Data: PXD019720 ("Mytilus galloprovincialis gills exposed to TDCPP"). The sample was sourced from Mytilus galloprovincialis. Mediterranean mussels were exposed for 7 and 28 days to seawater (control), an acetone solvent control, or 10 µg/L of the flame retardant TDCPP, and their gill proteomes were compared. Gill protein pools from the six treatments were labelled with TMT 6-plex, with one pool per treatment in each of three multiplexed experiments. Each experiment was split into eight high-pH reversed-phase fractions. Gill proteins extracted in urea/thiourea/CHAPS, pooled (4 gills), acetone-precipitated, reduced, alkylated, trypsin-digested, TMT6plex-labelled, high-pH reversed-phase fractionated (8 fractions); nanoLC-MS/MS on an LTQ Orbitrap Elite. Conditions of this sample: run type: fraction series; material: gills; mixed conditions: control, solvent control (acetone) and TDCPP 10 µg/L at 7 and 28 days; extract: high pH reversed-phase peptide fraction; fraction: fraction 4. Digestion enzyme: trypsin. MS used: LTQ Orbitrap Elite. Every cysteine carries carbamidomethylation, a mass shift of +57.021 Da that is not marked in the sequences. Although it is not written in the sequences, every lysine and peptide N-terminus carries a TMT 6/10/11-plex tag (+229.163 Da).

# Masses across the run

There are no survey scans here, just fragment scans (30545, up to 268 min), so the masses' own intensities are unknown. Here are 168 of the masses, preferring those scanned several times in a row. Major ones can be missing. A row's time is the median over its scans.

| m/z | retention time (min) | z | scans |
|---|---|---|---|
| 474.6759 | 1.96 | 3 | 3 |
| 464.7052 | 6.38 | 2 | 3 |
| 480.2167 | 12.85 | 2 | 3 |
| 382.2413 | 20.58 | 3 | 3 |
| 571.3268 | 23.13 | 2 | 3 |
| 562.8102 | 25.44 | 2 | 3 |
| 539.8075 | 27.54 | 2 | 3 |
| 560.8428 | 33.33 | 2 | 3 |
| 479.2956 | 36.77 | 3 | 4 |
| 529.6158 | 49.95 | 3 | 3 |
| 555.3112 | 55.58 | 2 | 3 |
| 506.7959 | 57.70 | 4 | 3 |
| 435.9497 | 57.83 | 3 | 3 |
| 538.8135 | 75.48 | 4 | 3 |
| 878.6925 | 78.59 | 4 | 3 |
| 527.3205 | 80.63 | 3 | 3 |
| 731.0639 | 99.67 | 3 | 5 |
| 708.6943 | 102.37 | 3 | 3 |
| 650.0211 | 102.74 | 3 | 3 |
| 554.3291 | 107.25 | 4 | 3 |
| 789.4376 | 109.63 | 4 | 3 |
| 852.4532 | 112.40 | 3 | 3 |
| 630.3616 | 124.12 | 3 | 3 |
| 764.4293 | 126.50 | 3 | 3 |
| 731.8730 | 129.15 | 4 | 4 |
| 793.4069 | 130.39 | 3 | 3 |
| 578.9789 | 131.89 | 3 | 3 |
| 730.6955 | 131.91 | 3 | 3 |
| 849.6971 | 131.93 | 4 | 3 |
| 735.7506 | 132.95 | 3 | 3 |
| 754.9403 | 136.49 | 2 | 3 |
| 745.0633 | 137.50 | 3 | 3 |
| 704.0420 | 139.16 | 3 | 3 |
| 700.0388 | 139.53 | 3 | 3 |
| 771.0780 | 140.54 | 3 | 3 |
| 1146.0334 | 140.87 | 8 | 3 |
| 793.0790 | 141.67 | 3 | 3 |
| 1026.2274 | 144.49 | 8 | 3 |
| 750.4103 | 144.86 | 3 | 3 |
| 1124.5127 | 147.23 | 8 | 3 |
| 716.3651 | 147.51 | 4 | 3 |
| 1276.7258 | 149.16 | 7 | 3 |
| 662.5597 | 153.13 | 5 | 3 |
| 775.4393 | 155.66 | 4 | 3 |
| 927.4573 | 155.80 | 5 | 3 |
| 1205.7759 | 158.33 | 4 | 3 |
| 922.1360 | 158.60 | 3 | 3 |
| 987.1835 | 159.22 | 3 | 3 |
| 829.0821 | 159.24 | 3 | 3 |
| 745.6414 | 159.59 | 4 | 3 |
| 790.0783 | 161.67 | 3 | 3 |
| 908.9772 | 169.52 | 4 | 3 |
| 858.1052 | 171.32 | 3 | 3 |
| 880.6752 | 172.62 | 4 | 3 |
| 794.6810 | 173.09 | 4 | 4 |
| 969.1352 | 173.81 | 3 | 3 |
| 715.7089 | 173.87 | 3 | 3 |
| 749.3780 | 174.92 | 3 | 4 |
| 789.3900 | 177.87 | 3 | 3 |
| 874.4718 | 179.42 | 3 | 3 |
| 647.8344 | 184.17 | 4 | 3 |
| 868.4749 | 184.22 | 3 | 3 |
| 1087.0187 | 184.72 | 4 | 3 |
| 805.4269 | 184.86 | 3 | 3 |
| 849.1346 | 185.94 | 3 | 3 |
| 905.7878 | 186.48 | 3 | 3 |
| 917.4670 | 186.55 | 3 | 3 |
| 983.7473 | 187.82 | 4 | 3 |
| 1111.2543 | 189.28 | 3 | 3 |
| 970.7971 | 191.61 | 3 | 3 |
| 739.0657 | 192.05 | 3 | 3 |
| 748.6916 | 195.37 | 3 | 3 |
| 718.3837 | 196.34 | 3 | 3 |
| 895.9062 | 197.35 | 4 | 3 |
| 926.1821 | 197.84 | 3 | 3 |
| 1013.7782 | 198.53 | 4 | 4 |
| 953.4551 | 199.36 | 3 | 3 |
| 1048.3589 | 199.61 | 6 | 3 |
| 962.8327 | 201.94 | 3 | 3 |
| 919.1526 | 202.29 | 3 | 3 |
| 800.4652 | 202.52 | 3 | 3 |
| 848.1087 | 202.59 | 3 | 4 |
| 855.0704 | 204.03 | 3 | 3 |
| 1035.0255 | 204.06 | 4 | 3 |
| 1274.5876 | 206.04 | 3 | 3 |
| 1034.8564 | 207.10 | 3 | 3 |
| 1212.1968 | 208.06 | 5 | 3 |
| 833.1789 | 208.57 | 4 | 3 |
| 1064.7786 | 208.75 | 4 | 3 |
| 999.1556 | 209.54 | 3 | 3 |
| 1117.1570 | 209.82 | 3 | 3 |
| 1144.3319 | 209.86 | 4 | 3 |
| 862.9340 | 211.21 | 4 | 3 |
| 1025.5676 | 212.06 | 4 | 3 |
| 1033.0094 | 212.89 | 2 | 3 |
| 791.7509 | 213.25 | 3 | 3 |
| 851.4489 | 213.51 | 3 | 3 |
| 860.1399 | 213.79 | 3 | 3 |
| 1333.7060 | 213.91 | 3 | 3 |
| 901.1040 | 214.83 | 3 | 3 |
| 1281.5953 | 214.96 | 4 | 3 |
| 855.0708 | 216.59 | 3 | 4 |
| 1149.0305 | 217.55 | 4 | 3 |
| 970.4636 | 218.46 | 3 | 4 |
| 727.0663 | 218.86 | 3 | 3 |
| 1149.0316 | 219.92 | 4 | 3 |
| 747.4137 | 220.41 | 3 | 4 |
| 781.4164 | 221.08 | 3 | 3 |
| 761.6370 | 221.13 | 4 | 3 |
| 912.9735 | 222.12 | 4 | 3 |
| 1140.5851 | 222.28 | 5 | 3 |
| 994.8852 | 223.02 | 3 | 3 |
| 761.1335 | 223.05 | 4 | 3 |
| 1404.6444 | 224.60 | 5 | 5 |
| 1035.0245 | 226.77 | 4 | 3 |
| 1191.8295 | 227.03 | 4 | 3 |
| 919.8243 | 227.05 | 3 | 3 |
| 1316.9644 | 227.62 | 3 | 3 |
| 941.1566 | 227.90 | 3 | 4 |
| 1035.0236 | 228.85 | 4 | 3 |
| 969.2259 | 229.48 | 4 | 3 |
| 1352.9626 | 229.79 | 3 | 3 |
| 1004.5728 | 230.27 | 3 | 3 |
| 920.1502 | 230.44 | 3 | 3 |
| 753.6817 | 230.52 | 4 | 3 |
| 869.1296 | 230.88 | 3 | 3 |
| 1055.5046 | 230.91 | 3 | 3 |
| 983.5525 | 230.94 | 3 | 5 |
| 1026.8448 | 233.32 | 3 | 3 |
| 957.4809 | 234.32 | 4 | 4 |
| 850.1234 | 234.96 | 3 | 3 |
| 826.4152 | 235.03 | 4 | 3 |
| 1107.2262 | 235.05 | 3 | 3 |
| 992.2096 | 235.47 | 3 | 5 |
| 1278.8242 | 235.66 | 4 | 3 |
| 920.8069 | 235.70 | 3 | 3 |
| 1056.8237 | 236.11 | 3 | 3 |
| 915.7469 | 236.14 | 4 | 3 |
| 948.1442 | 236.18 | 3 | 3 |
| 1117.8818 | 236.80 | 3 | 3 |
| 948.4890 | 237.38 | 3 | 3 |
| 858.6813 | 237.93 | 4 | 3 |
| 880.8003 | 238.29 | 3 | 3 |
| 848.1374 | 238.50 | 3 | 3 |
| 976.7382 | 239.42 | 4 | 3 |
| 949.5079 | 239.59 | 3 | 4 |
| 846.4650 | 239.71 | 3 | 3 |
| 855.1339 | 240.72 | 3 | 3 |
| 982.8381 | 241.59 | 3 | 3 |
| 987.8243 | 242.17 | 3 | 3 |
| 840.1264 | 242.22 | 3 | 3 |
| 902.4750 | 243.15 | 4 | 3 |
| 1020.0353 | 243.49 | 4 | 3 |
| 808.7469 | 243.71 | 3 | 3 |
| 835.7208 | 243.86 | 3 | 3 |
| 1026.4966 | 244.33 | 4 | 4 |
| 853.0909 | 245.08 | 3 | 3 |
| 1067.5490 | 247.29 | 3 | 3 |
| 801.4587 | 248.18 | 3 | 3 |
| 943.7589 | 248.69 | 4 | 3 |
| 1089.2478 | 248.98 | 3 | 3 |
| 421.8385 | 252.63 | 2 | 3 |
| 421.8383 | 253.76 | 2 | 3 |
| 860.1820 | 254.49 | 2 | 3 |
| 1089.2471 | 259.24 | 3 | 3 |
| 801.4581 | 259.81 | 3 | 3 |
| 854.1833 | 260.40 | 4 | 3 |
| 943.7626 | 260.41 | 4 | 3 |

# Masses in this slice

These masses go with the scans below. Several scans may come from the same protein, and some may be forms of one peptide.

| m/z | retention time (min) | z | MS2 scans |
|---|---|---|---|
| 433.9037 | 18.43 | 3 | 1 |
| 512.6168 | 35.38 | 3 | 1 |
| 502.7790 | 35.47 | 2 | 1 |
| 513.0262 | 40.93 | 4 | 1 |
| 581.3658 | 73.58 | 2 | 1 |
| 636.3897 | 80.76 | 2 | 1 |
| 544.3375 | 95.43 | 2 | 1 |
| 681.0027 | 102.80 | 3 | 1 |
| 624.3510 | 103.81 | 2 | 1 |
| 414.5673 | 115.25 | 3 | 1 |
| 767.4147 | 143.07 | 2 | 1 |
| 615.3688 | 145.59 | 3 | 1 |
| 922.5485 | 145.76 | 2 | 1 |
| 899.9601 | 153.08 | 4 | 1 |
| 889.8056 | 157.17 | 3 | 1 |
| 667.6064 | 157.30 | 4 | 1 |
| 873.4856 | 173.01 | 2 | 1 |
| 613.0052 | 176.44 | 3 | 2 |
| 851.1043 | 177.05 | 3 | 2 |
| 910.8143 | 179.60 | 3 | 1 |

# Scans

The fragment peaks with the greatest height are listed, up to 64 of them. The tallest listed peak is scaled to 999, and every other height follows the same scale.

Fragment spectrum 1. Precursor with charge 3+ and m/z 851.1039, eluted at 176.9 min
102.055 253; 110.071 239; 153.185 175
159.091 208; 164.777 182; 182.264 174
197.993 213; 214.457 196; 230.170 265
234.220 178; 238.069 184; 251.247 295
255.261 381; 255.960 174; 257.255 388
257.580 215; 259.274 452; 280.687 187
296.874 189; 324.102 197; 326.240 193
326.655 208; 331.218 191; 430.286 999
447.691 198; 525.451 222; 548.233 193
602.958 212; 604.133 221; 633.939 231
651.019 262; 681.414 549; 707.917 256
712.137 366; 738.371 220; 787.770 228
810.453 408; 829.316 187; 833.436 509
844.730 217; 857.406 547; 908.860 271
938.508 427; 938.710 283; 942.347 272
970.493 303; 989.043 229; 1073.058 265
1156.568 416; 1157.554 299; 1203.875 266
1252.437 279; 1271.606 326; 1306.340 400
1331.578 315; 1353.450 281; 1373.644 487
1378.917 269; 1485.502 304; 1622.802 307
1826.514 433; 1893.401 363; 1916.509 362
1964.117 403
Labelled peaks:
857.406 y7
970.493 y8
1156.568 y9
1271.606 y10
331.218 b1
430.286 b2
681.414 b5
810.453 b6
938.508 b7
102.055 imm. E
110.071 imm. H
159.091 imm. W
230.170 whole tag
Best match: TVPPGEQQLTDWLTEHVESR, probability 90%

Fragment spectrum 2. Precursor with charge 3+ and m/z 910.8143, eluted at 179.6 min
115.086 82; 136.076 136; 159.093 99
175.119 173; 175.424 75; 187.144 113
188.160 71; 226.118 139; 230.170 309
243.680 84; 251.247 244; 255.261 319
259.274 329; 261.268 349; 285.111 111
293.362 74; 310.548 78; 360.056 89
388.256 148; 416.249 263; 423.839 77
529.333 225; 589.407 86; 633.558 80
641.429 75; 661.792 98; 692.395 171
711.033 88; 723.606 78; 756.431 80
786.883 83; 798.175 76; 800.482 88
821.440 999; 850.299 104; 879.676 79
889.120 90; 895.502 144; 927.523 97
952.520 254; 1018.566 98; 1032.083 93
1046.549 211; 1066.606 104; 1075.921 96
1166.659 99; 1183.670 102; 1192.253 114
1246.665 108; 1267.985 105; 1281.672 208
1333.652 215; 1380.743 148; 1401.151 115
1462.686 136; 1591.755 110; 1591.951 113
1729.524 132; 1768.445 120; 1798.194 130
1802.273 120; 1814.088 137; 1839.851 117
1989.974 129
Labelled peaks:
175.119 y1
1183.670 y10
416.249 b1
529.333 b2
692.395 b3
821.440 b4
1046.549 b6
1333.652 b9
895.502 y7-NH3
952.520 y8-NH3
1166.659 y10-NH3
1281.672 y11-NH3
1380.743 y12-NH3
388.256 a1
136.076 imm. Y
159.093 imm. W
230.170 whole tag
Best match: WLYEPQATDVDTLGPLIREER, probability 90%

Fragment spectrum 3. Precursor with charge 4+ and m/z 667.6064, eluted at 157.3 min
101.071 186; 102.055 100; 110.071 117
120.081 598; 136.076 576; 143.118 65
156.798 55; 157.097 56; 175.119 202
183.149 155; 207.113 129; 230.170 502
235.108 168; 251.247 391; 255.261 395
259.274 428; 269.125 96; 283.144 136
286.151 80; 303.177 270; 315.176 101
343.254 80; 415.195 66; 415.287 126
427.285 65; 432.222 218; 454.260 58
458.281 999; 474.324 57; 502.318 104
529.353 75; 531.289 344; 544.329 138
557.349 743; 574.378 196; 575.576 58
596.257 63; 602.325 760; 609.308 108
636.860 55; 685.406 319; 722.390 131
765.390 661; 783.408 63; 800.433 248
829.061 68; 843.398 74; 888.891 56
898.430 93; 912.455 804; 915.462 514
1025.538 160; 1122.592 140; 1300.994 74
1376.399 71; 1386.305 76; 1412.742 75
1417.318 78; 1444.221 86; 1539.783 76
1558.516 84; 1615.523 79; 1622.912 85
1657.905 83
Labelled peaks:
175.119 y1
303.177 y2
432.222 y3
531.289 y4
602.325 y5
765.390 y6
912.455 y7
1025.538 y8
1122.592 y9
343.254 b1
458.281 b2
557.349 b3
685.406 b4
800.433 b5
915.462 b6
286.151 y2-NH3
415.195 y3-NH3
783.408 b5-NH3
898.430 b6-NH3
529.353 a3
207.113 YA-CO internal
235.108 YA internal
415.287 GK internal
502.318 GKS internal
544.329 EGK internal
101.071 imm. Q
102.055 imm. E
120.081 imm. F
136.076 imm. Y
230.170 whole tag
Best match: LDVQDDEGKSPLFYAVEQR, probability 99%

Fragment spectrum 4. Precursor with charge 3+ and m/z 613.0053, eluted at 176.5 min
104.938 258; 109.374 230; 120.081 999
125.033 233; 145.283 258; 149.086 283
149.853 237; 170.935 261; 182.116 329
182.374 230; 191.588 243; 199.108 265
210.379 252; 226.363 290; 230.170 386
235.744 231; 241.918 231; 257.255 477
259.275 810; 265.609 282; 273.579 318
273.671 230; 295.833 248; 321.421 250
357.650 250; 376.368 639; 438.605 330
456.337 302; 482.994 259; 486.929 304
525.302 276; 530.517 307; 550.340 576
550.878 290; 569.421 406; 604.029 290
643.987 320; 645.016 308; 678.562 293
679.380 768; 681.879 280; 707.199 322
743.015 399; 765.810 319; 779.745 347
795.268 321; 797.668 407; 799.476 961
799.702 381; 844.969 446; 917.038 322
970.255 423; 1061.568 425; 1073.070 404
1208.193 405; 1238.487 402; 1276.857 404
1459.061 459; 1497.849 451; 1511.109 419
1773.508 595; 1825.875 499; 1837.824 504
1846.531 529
Labelled peaks:
550.340 y3
679.380 y4
456.337 b2
569.421 b3
799.476 b5
1061.568 b7
120.081 imm. F
230.170 whole tag
Best match: LLLDDFDPESSK, probability 99%

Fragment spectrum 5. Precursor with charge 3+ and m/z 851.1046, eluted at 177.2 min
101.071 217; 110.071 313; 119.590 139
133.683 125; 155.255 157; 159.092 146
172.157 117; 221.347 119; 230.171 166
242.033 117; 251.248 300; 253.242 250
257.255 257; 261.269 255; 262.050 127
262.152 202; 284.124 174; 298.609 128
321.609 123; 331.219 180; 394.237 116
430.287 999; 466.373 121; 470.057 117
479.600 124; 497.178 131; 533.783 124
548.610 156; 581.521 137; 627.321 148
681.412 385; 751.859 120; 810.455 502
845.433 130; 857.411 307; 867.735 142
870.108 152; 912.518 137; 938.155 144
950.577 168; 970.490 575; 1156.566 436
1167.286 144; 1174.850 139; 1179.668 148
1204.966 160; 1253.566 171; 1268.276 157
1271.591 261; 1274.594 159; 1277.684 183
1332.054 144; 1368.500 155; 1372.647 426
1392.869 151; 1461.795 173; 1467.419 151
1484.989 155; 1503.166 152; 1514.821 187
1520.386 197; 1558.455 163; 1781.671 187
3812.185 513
Same precursor as scan 1 and at about the same time. Shared peaks include that scan's b1, b2, b5, b6, y7, y8, y9 and y10.
Labelled peaks:
262.152 y2
627.321 y5
857.411 y7
970.490 y8
1156.566 y9
1271.591 y10
1372.647 y11
331.219 b1
430.287 b2
681.412 b5
810.455 b6
1179.668 b9
845.433 precursor-NH3+++
284.124 PGE internal
101.071 imm. Q
110.071 imm. H
159.092 imm. W
230.171 whole tag
Best match: TVPPGEQQLTDWLTEHVESR, probability 99%

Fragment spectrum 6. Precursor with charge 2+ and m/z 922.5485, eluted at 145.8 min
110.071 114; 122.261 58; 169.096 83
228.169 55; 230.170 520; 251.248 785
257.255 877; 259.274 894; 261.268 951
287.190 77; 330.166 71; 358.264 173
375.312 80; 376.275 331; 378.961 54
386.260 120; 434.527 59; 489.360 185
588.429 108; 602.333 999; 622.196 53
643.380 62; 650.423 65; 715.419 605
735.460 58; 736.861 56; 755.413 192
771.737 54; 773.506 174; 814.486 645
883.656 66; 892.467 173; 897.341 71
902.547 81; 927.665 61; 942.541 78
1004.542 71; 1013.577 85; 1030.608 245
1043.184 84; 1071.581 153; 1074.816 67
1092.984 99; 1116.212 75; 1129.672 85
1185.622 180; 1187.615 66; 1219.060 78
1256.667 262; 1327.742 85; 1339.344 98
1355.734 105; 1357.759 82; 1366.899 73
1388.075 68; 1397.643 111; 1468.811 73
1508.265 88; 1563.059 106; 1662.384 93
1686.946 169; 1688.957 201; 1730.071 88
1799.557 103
Labelled peaks:
376.275 y1
489.360 y2
588.429 y3
773.506 y5
902.547 y6
1030.608 y7
1129.672 y8
287.190 b1
386.260 b2
602.333 b4
715.419 b5
814.486 b6
942.541 b7
1071.581 b8
1185.622 b9
1256.667 b10
1355.734 b11
1468.811 b12
1013.577 y7-NH3
358.264 a2
1327.742 a11
330.166 TDL internal
230.170 whole tag
Best match: GVTDLVQENAVLK, probability 99%

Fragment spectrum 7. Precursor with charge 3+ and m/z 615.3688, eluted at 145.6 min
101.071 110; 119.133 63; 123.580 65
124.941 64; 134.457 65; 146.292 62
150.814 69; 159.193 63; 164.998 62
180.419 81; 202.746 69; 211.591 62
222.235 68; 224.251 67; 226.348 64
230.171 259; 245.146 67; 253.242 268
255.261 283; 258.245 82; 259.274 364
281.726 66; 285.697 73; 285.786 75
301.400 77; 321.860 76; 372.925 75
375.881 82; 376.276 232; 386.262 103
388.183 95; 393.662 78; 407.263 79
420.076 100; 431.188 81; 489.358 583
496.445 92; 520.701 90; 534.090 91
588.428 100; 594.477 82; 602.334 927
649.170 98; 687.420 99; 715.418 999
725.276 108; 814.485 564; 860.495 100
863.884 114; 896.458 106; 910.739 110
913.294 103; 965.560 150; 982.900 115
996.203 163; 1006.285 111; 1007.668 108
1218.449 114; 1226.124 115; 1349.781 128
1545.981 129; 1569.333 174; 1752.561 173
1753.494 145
The same neutral mass as scan 6, in a different charge state and at about the same time. The peaks in common include that scan's b2, b4, b5, b6, y1, y2 and y3.
Labelled peaks:
376.276 y1
489.358 y2
588.428 y3
386.262 b2
602.334 b4
715.418 b5
814.485 b6
687.420 a5
101.071 imm. Q
230.171 whole tag
Best match: GVTDLVQENAVLK, probability 99%

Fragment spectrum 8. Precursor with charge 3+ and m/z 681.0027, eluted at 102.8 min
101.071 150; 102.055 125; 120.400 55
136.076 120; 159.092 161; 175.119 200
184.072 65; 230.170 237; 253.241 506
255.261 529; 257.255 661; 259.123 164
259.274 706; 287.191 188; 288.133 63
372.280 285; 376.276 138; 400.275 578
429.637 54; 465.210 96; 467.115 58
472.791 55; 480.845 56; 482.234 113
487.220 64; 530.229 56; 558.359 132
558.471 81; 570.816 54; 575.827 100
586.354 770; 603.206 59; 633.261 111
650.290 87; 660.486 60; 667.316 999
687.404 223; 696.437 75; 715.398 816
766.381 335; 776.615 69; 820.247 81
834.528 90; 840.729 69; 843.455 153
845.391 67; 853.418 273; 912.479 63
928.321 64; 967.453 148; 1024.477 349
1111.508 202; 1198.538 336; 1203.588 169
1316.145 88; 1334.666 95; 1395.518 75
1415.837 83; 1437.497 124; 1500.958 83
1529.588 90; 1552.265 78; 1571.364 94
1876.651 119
Labelled peaks:
175.119 y1
482.234 y4
667.316 y6
766.381 y7
853.418 y8
967.453 y9
1024.477 y10
1111.508 y11
1198.538 y12
287.191 b1
400.275 b2
586.354 b3
715.398 b4
843.455 b5
465.210 y4-NH3
650.290 y6-NH3
912.479 b6-H2O
372.280 a2
558.359 a3
687.404 a4
101.071 imm. Q
102.055 imm. E
136.076 imm. Y
159.092 imm. W
230.170 whole tag
Best match: GIWEQSSGNSVGQGSYR, probability 99%

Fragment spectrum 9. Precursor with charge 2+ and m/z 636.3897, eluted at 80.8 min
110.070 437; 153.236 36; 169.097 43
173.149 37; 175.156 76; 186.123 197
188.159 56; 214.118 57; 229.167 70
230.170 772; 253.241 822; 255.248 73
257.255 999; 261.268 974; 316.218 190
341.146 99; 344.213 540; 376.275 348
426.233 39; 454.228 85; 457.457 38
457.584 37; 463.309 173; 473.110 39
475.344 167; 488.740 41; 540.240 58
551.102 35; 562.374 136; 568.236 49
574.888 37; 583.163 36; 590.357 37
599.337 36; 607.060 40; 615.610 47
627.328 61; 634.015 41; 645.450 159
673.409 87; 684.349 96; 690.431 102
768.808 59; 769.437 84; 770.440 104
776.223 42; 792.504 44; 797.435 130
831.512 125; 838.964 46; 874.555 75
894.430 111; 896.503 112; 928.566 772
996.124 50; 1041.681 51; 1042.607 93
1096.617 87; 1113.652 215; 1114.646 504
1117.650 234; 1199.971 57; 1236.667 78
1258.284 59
Labelled peaks:
376.275 y1
475.344 y2
645.450 y4
831.512 y6
928.566 y7
344.213 b1
627.328 b4
684.349 b5
797.435 b6
896.503 b7
316.218 a1
599.337 a4
769.437 a6
341.146 PGEG internal
454.228 PGEGI internal
230.170 whole tag
Best match: NPGEGIVK, probability 95%

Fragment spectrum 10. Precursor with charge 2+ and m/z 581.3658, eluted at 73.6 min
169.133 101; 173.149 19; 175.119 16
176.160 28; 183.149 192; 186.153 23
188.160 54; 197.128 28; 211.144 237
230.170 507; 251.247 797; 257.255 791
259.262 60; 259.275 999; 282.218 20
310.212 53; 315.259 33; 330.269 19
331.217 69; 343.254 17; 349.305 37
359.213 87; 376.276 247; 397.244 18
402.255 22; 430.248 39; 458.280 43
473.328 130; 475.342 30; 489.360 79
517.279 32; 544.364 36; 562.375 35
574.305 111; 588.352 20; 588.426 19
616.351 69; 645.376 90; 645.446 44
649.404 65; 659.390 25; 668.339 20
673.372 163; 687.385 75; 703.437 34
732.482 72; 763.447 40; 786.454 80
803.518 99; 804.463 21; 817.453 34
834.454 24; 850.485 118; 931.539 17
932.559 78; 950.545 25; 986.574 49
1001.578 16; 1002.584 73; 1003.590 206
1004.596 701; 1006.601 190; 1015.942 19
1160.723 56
Labelled peaks:
376.276 y1
489.360 y2
588.426 y3
645.446 y4
732.482 y5
803.518 y6
359.213 b1
430.248 b2
517.279 b3
574.305 b4
673.372 b5
786.454 b6
331.217 a1
645.376 a5
230.170 whole tag
Best match: EASGVLK, probability 99%

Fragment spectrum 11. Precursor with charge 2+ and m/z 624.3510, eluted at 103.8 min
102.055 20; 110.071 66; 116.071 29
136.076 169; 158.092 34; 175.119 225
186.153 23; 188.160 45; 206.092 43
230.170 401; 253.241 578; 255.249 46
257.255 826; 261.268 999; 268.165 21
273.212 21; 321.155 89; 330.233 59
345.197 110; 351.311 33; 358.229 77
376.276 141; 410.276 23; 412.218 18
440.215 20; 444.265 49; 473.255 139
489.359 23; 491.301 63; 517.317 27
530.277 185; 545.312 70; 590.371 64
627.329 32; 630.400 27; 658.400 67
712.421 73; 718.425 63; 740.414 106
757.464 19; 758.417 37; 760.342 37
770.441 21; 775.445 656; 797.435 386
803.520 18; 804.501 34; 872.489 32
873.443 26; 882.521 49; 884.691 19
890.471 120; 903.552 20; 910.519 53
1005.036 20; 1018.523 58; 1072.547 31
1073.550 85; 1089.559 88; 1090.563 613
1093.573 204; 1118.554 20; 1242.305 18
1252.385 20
Labelled peaks:
175.119 y1
718.425 y6
775.445 y7
890.471 y8
358.229 b1
473.255 b2
530.277 b3
627.329 b4
740.414 b5
797.435 b6
910.519 b7
158.092 y1-NH3
321.155 y2-NH3
758.417 y7-NH3
873.443 y8-NH3
330.233 a1
712.421 a5
882.521 a7
268.165 GPL internal
136.076 imm. Y
230.170 whole tag
Best match: QDGPLGLYR, probability 99%

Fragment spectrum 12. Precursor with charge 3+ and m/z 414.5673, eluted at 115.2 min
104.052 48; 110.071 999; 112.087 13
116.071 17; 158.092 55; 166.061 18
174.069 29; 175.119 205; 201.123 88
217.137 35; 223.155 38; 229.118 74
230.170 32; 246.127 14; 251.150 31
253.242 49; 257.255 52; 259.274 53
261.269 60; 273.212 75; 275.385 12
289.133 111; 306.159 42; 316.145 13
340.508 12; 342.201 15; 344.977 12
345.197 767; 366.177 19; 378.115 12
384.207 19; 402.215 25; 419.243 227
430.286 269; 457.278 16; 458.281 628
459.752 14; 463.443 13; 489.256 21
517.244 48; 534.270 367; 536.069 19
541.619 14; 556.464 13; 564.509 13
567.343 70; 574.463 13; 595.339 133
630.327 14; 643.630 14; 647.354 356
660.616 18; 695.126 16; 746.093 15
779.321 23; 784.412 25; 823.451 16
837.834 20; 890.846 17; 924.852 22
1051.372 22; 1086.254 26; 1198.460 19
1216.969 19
Labelled peaks:
175.119 y1
306.159 y2
419.243 y3
534.270 y4
647.354 y5
784.412 y6
345.197 b1
458.281 b2
595.339 b3
823.451 b5
158.092 y1-NH3
289.133 y2-NH3
402.215 y3-NH3
517.244 y4-NH3
630.327 y5-NH3
430.286 a2
567.343 a3
201.123 LD-CO internal
223.155 LH-CO internal
229.118 LD internal
251.150 LH internal
342.201 LDL internal
366.177 HLD internal
104.052 imm. M
110.071 imm. H
112.087 imm. R-NH3
230.170 whole tag
Best match: DLHLDLMR, probability 99%

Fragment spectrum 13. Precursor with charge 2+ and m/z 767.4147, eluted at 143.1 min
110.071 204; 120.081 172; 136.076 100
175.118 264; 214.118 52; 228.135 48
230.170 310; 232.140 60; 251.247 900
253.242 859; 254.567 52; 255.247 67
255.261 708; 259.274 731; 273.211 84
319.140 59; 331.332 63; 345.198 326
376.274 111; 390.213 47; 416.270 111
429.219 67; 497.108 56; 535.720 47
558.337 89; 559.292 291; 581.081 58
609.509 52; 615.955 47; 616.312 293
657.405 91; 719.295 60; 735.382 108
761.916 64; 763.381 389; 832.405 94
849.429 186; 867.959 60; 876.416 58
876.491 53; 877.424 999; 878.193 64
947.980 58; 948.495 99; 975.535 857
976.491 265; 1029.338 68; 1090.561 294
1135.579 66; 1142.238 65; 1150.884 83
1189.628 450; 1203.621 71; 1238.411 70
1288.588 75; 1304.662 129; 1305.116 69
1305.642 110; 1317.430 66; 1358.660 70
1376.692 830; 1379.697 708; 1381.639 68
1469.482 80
Labelled peaks:
175.118 y1
232.140 y2
558.337 y5
657.405 y6
975.535 y9
1090.561 y10
1189.628 y11
345.198 b1
559.292 b3
616.312 b4
763.381 b5
877.424 b6
976.491 b7
1203.621 b9
416.270 a2
735.382 a5
849.429 a6
948.495 a7
319.140 GFN internal
120.081 imm. F
230.170 whole tag
Best match: DVDGFNVINVGR, probability 99%

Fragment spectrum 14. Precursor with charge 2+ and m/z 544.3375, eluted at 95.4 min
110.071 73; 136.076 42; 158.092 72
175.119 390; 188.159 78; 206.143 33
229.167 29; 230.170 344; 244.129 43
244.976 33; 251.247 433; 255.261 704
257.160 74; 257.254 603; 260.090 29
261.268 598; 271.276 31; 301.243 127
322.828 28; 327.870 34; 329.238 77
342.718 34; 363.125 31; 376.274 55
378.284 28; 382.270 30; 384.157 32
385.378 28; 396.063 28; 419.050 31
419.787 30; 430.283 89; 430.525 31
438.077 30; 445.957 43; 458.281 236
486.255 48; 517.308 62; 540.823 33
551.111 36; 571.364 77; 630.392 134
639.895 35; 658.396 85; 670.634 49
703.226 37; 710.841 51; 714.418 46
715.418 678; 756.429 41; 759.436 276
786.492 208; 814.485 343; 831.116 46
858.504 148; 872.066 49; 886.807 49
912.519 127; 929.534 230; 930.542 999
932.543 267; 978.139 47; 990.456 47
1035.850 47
Labelled peaks:
175.119 y1
517.308 y5
630.392 y6
759.436 y7
329.238 b1
458.281 b2
571.364 b3
658.396 b4
715.418 b5
814.485 b6
158.092 y1-NH3
257.160 y2-NH3
301.243 a1
786.492 a6
244.129 SGV internal
230.170 whole tag
Best match: VEISGVVR, probability 99%

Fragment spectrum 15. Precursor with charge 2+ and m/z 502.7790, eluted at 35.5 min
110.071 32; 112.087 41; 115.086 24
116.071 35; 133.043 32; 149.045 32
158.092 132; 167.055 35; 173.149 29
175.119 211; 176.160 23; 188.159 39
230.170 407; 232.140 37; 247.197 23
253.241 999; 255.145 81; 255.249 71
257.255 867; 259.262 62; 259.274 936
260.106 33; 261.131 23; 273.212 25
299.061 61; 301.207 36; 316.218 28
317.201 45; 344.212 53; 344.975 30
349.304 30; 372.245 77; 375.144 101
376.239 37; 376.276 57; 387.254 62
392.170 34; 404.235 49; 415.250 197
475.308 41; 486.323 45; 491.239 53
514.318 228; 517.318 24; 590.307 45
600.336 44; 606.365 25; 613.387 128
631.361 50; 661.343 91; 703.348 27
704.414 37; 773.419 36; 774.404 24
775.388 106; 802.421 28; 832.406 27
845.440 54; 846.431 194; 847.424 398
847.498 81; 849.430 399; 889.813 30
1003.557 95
Labelled peaks:
175.119 y1
232.140 y2
392.170 y3
491.239 y4
590.307 y5
661.343 y6
344.212 b1
415.250 b2
514.318 b3
613.387 b4
773.419 b5
158.092 y1-NH3
375.144 y3-NH3
316.218 a1
387.254 a2
486.323 a3
112.087 imm. R-NH3
133.043 imm. C(cam)
230.170 whole tag
Best match: NAVVCGR, probability 99%

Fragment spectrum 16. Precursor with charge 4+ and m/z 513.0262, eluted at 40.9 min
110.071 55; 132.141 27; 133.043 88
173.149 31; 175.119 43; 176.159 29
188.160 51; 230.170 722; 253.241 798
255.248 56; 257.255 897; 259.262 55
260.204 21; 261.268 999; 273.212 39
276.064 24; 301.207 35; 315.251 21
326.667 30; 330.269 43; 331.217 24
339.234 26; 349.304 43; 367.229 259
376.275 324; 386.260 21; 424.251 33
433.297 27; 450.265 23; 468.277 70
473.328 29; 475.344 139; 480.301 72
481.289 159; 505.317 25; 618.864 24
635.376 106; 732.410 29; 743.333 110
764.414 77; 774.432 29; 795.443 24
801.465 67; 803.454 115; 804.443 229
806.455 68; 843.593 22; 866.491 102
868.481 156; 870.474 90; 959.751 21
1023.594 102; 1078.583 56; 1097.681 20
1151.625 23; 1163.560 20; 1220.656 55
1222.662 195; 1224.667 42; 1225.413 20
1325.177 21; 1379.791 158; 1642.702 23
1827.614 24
Labelled peaks:
376.275 y1
475.344 y2
635.376 y3
764.414 y4
367.229 b1
468.277 b2
743.333 b4
450.265 b2-H2O
339.234 a1
110.071 imm. H
133.043 imm. C(cam)
230.170 whole tag
Best match: HTCDANKECVK, probability 99%

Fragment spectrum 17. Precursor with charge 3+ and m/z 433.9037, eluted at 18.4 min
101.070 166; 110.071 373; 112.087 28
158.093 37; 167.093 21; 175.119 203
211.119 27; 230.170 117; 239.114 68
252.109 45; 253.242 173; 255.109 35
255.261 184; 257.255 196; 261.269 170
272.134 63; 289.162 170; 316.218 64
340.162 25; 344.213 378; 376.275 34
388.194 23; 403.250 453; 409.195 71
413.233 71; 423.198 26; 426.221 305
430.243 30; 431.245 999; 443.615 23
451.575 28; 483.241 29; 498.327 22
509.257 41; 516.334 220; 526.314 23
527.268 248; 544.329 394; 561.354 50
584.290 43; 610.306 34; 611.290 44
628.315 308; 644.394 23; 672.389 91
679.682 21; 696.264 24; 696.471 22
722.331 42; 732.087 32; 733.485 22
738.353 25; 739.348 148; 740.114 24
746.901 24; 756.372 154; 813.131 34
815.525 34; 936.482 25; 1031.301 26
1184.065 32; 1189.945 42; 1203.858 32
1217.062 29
Labelled peaks:
175.119 y1
289.162 y2
426.221 y3
527.268 y4
628.315 y5
756.372 y6
344.213 b1
431.245 b2
544.329 b3
672.389 b4
158.093 y1-NH3
272.134 y2-NH3
409.195 y3-NH3
509.257 y4-H2O
610.306 y5-H2O
611.290 y5-NH3
739.348 y6-NH3
413.233 b2-H2O
526.314 b3-H2O
316.218 a1
403.250 a2
516.334 a3
644.394 a4
211.119 TH-CO internal
239.114 TH internal
252.109 HN internal
340.162 TTH internal
101.070 imm. Q
110.071 imm. H
112.087 imm. R-NH3
230.170 whole tag
Best match: NSLQTTHNR, probability 99%

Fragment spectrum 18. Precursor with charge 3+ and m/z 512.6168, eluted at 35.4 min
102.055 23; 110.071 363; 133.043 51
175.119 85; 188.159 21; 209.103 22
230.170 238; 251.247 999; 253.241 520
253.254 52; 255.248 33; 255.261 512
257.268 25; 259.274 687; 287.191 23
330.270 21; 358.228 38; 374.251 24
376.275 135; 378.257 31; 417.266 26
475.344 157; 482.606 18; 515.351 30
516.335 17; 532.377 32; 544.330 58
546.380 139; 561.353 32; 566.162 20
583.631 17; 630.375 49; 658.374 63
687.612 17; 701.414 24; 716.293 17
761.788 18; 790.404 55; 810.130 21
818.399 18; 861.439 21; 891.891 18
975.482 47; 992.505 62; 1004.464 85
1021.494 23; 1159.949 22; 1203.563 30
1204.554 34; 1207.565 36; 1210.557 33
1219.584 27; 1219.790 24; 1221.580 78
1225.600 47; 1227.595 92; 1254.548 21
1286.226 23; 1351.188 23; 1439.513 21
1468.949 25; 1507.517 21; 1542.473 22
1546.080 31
Labelled peaks:
175.119 y1
532.377 y2
992.505 y6
287.191 b1
358.228 b2
544.330 b4
658.374 b5
818.399 b6
1004.464 b8
515.351 y2-NH3
630.375 y3-NH3
701.414 y4-NH3
861.439 y5-NH3
975.482 y6-NH3
417.266 a3
516.335 a4
790.404 a6
133.043 imm. C(cam)
230.170 whole tag
Best match: GASVNCADKR, probability 90%

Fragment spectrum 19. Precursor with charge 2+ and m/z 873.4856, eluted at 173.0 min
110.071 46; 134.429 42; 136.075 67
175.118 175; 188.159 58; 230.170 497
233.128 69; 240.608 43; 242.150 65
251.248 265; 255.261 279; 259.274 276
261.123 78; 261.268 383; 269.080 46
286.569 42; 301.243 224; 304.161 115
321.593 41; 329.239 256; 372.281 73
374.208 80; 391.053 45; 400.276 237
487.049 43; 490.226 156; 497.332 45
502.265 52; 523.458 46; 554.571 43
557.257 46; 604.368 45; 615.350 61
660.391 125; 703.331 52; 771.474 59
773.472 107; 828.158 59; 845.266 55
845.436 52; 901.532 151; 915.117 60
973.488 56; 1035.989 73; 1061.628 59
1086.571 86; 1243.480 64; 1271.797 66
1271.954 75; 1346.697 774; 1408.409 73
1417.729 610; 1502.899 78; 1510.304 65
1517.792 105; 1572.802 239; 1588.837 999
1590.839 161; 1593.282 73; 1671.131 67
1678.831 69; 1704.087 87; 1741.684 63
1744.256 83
Labelled peaks:
175.118 y1
304.161 y2
490.226 y4
845.436 y7
973.488 y8
1086.571 y9
1346.697 y11
1417.729 y12
329.239 b1
400.276 b2
497.332 b3
660.391 b4
773.472 b5
901.532 b6
301.243 a1
372.281 a2
374.208 PYL internal
502.265 PYLQ internal
615.350 PYLQL internal
136.075 imm. Y
230.170 whole tag
Best match: VAPYLQLIEGEER, probability 99%

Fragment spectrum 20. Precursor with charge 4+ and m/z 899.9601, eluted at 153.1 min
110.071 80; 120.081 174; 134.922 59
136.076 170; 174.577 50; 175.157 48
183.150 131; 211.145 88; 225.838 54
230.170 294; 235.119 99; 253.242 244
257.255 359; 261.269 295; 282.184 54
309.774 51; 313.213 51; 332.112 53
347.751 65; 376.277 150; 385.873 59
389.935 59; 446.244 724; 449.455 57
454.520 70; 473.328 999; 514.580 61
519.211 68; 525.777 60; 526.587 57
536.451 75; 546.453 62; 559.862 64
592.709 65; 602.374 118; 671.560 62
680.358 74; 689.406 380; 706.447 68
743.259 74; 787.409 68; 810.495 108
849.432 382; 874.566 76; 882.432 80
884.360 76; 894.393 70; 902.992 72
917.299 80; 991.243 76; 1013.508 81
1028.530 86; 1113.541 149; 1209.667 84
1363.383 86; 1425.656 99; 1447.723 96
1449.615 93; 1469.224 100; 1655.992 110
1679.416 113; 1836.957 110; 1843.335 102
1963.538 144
Labelled peaks:
376.277 y1
473.328 y2
602.374 y3
689.406 y4
849.432 y5
1113.541 y7
446.244 b2
680.358 b4
1028.530 b14++
183.150 PL-CO internal
211.145 PL internal
235.119 PH internal
282.184 PLA internal
332.112 DDT internal
110.071 imm. H
120.081 imm. F
136.076 imm. Y
230.170 whole tag
Best match: TDPHSNPEKIDDTFPLAFTYCSEPK, probability 90%

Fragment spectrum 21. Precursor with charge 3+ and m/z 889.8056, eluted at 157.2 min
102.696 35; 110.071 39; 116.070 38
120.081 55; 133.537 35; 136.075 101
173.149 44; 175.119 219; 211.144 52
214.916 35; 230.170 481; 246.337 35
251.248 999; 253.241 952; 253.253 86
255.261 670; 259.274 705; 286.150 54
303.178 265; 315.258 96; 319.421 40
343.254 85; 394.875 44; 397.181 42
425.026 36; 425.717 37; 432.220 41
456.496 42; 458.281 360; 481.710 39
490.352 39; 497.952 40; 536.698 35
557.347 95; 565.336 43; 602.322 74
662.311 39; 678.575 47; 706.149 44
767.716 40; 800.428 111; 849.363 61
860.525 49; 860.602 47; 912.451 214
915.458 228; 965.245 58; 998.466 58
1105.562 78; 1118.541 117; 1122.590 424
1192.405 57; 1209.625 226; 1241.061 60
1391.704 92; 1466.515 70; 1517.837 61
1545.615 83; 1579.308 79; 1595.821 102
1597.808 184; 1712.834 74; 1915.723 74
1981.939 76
The same neutral mass as scan 3, in a different charge state and at about the same time. The peaks in common include scan 3's b5, b6, y1, y2, y3, y5, y7 and y9.
Labelled peaks:
175.119 y1
303.178 y2
432.220 y3
602.322 y5
912.451 y7
1122.590 y9
1209.625 y10
1105.562 y17++
343.254 b1
458.281 b2
557.347 b3
800.428 b5
915.458 b6
286.150 y2-NH3
315.258 a1
120.081 imm. F
136.075 imm. Y
230.170 whole tag
Best match: LDVQDDEGKSPLFYAVEQR, probability 99%

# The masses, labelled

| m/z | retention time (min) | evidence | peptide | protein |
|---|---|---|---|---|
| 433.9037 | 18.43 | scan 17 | NSLQTTHNR | Coiled-coil domain-containing protein 170 (A0A8B6BSQ3) |
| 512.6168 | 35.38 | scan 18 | GASVNCADKR | Uncharacterized protein (A0A8B6FD06) |
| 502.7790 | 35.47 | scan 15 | NAVVCGR | methenyltetrahydrofolate cyclohydrolase (A0A8B6ES68) |
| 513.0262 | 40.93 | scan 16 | HTCDANKECVK | Integrin beta 1 (A0A8B6HA96) |
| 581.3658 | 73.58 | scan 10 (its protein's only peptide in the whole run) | EASGVLK | U6 snRNA-associated Sm-like protein LSm7 (A0A8B6HPS3) (rests on one peptide) |
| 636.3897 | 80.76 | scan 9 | NPGEGIVK | PLAT domain-containing protein (A0A8B6GGR0) |
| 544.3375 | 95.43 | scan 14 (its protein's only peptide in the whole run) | VEISGVVR | EF-hand domain-containing protein (A0A8B6C0K7) (rests on one peptide) |
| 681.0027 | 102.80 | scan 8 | GIWEQSSGNSVGQGSYR | H15 domain-containing protein (A0A8B6DHD7) |
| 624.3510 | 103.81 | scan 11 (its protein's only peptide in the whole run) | QDGPLGLYR | Solute carrier family 25 (Mitochondrial phosphate transporter), member 23/24/25/41 (A0A8B6GJA5) (rests on one peptide) |
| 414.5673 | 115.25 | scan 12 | DLHLDLMR | Coiled-coil domain-containing protein 170 (A0A8B6BSQ3) |
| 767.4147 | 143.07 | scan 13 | DVDGFNVINVGR | methenyltetrahydrofolate cyclohydrolase (A0A8B6ES68) |
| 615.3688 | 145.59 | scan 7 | GVTDLVQENAVLK | Coiled-coil domain-containing protein 170 (A0A8B6BSQ3) |
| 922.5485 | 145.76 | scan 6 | GVTDLVQENAVLK | Coiled-coil domain-containing protein 170 (A0A8B6BSQ3) |
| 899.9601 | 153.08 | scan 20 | TDPHSNPEKIDDTFPLAFTYCSEPK | H15 domain-containing protein (A0A8B6DHD7) |
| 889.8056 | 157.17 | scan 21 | LDVQDDEGKSPLFYAVEQR | Uncharacterized protein (A0A8B6FD06) |
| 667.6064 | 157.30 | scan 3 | LDVQDDEGKSPLFYAVEQR | Uncharacterized protein (A0A8B6FD06) |
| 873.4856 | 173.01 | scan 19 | VAPYLQLIEGEER | 20S proteasome subunit alpha 6 (A0A8B6FIC7) |
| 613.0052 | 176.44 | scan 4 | LLLDDFDPESSK | H15 domain-containing protein (A0A8B6DHD7) |
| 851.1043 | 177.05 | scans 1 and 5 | TVPPGEQQLTDWLTEHVESR | H15 domain-containing protein (A0A8B6DHD7) |
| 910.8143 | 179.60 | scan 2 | WLYEPQATDVDTLGPLIREER | PLAT domain-containing protein (A0A8B6GGR0) |

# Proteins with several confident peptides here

- Scans 1, 4, 5, 8 and 20: 4 peptides of H15 domain-containing protein (MGAL_10B093804, A0A8B6DHD7). These scans cover residues 68-87, 329-353 and 388-416 of its 534 residues.
- Scans 2 and 9: 2 peptides of PLAT domain-containing protein (MGAL_10B012719, A0A8B6GGR0). These scans cover residues 2047-2067 and 2097-2104 of its 2154 residues.
- Scans 3, 18 and 21: 2 peptides of Uncharacterized protein (MGAL_10B005399, A0A8B6FD06). These scans cover residues 223-232 and 391-409 of its 596 residues.
- Scans 6, 7, 12 and 17: 3 peptides of Coiled-coil domain-containing protein 170 (MGAL_10B083858, A0A8B6BSQ3). These scans cover residues 300-312, 606-613 and 743-751 of its 861 residues.
- Scans 13 and 15: 2 peptides of methenyltetrahydrofolate cyclohydrolase (MGAL_10B068660, A0A8B6ES68). These scans cover residues 154-165 and 196-202 of its 336 residues.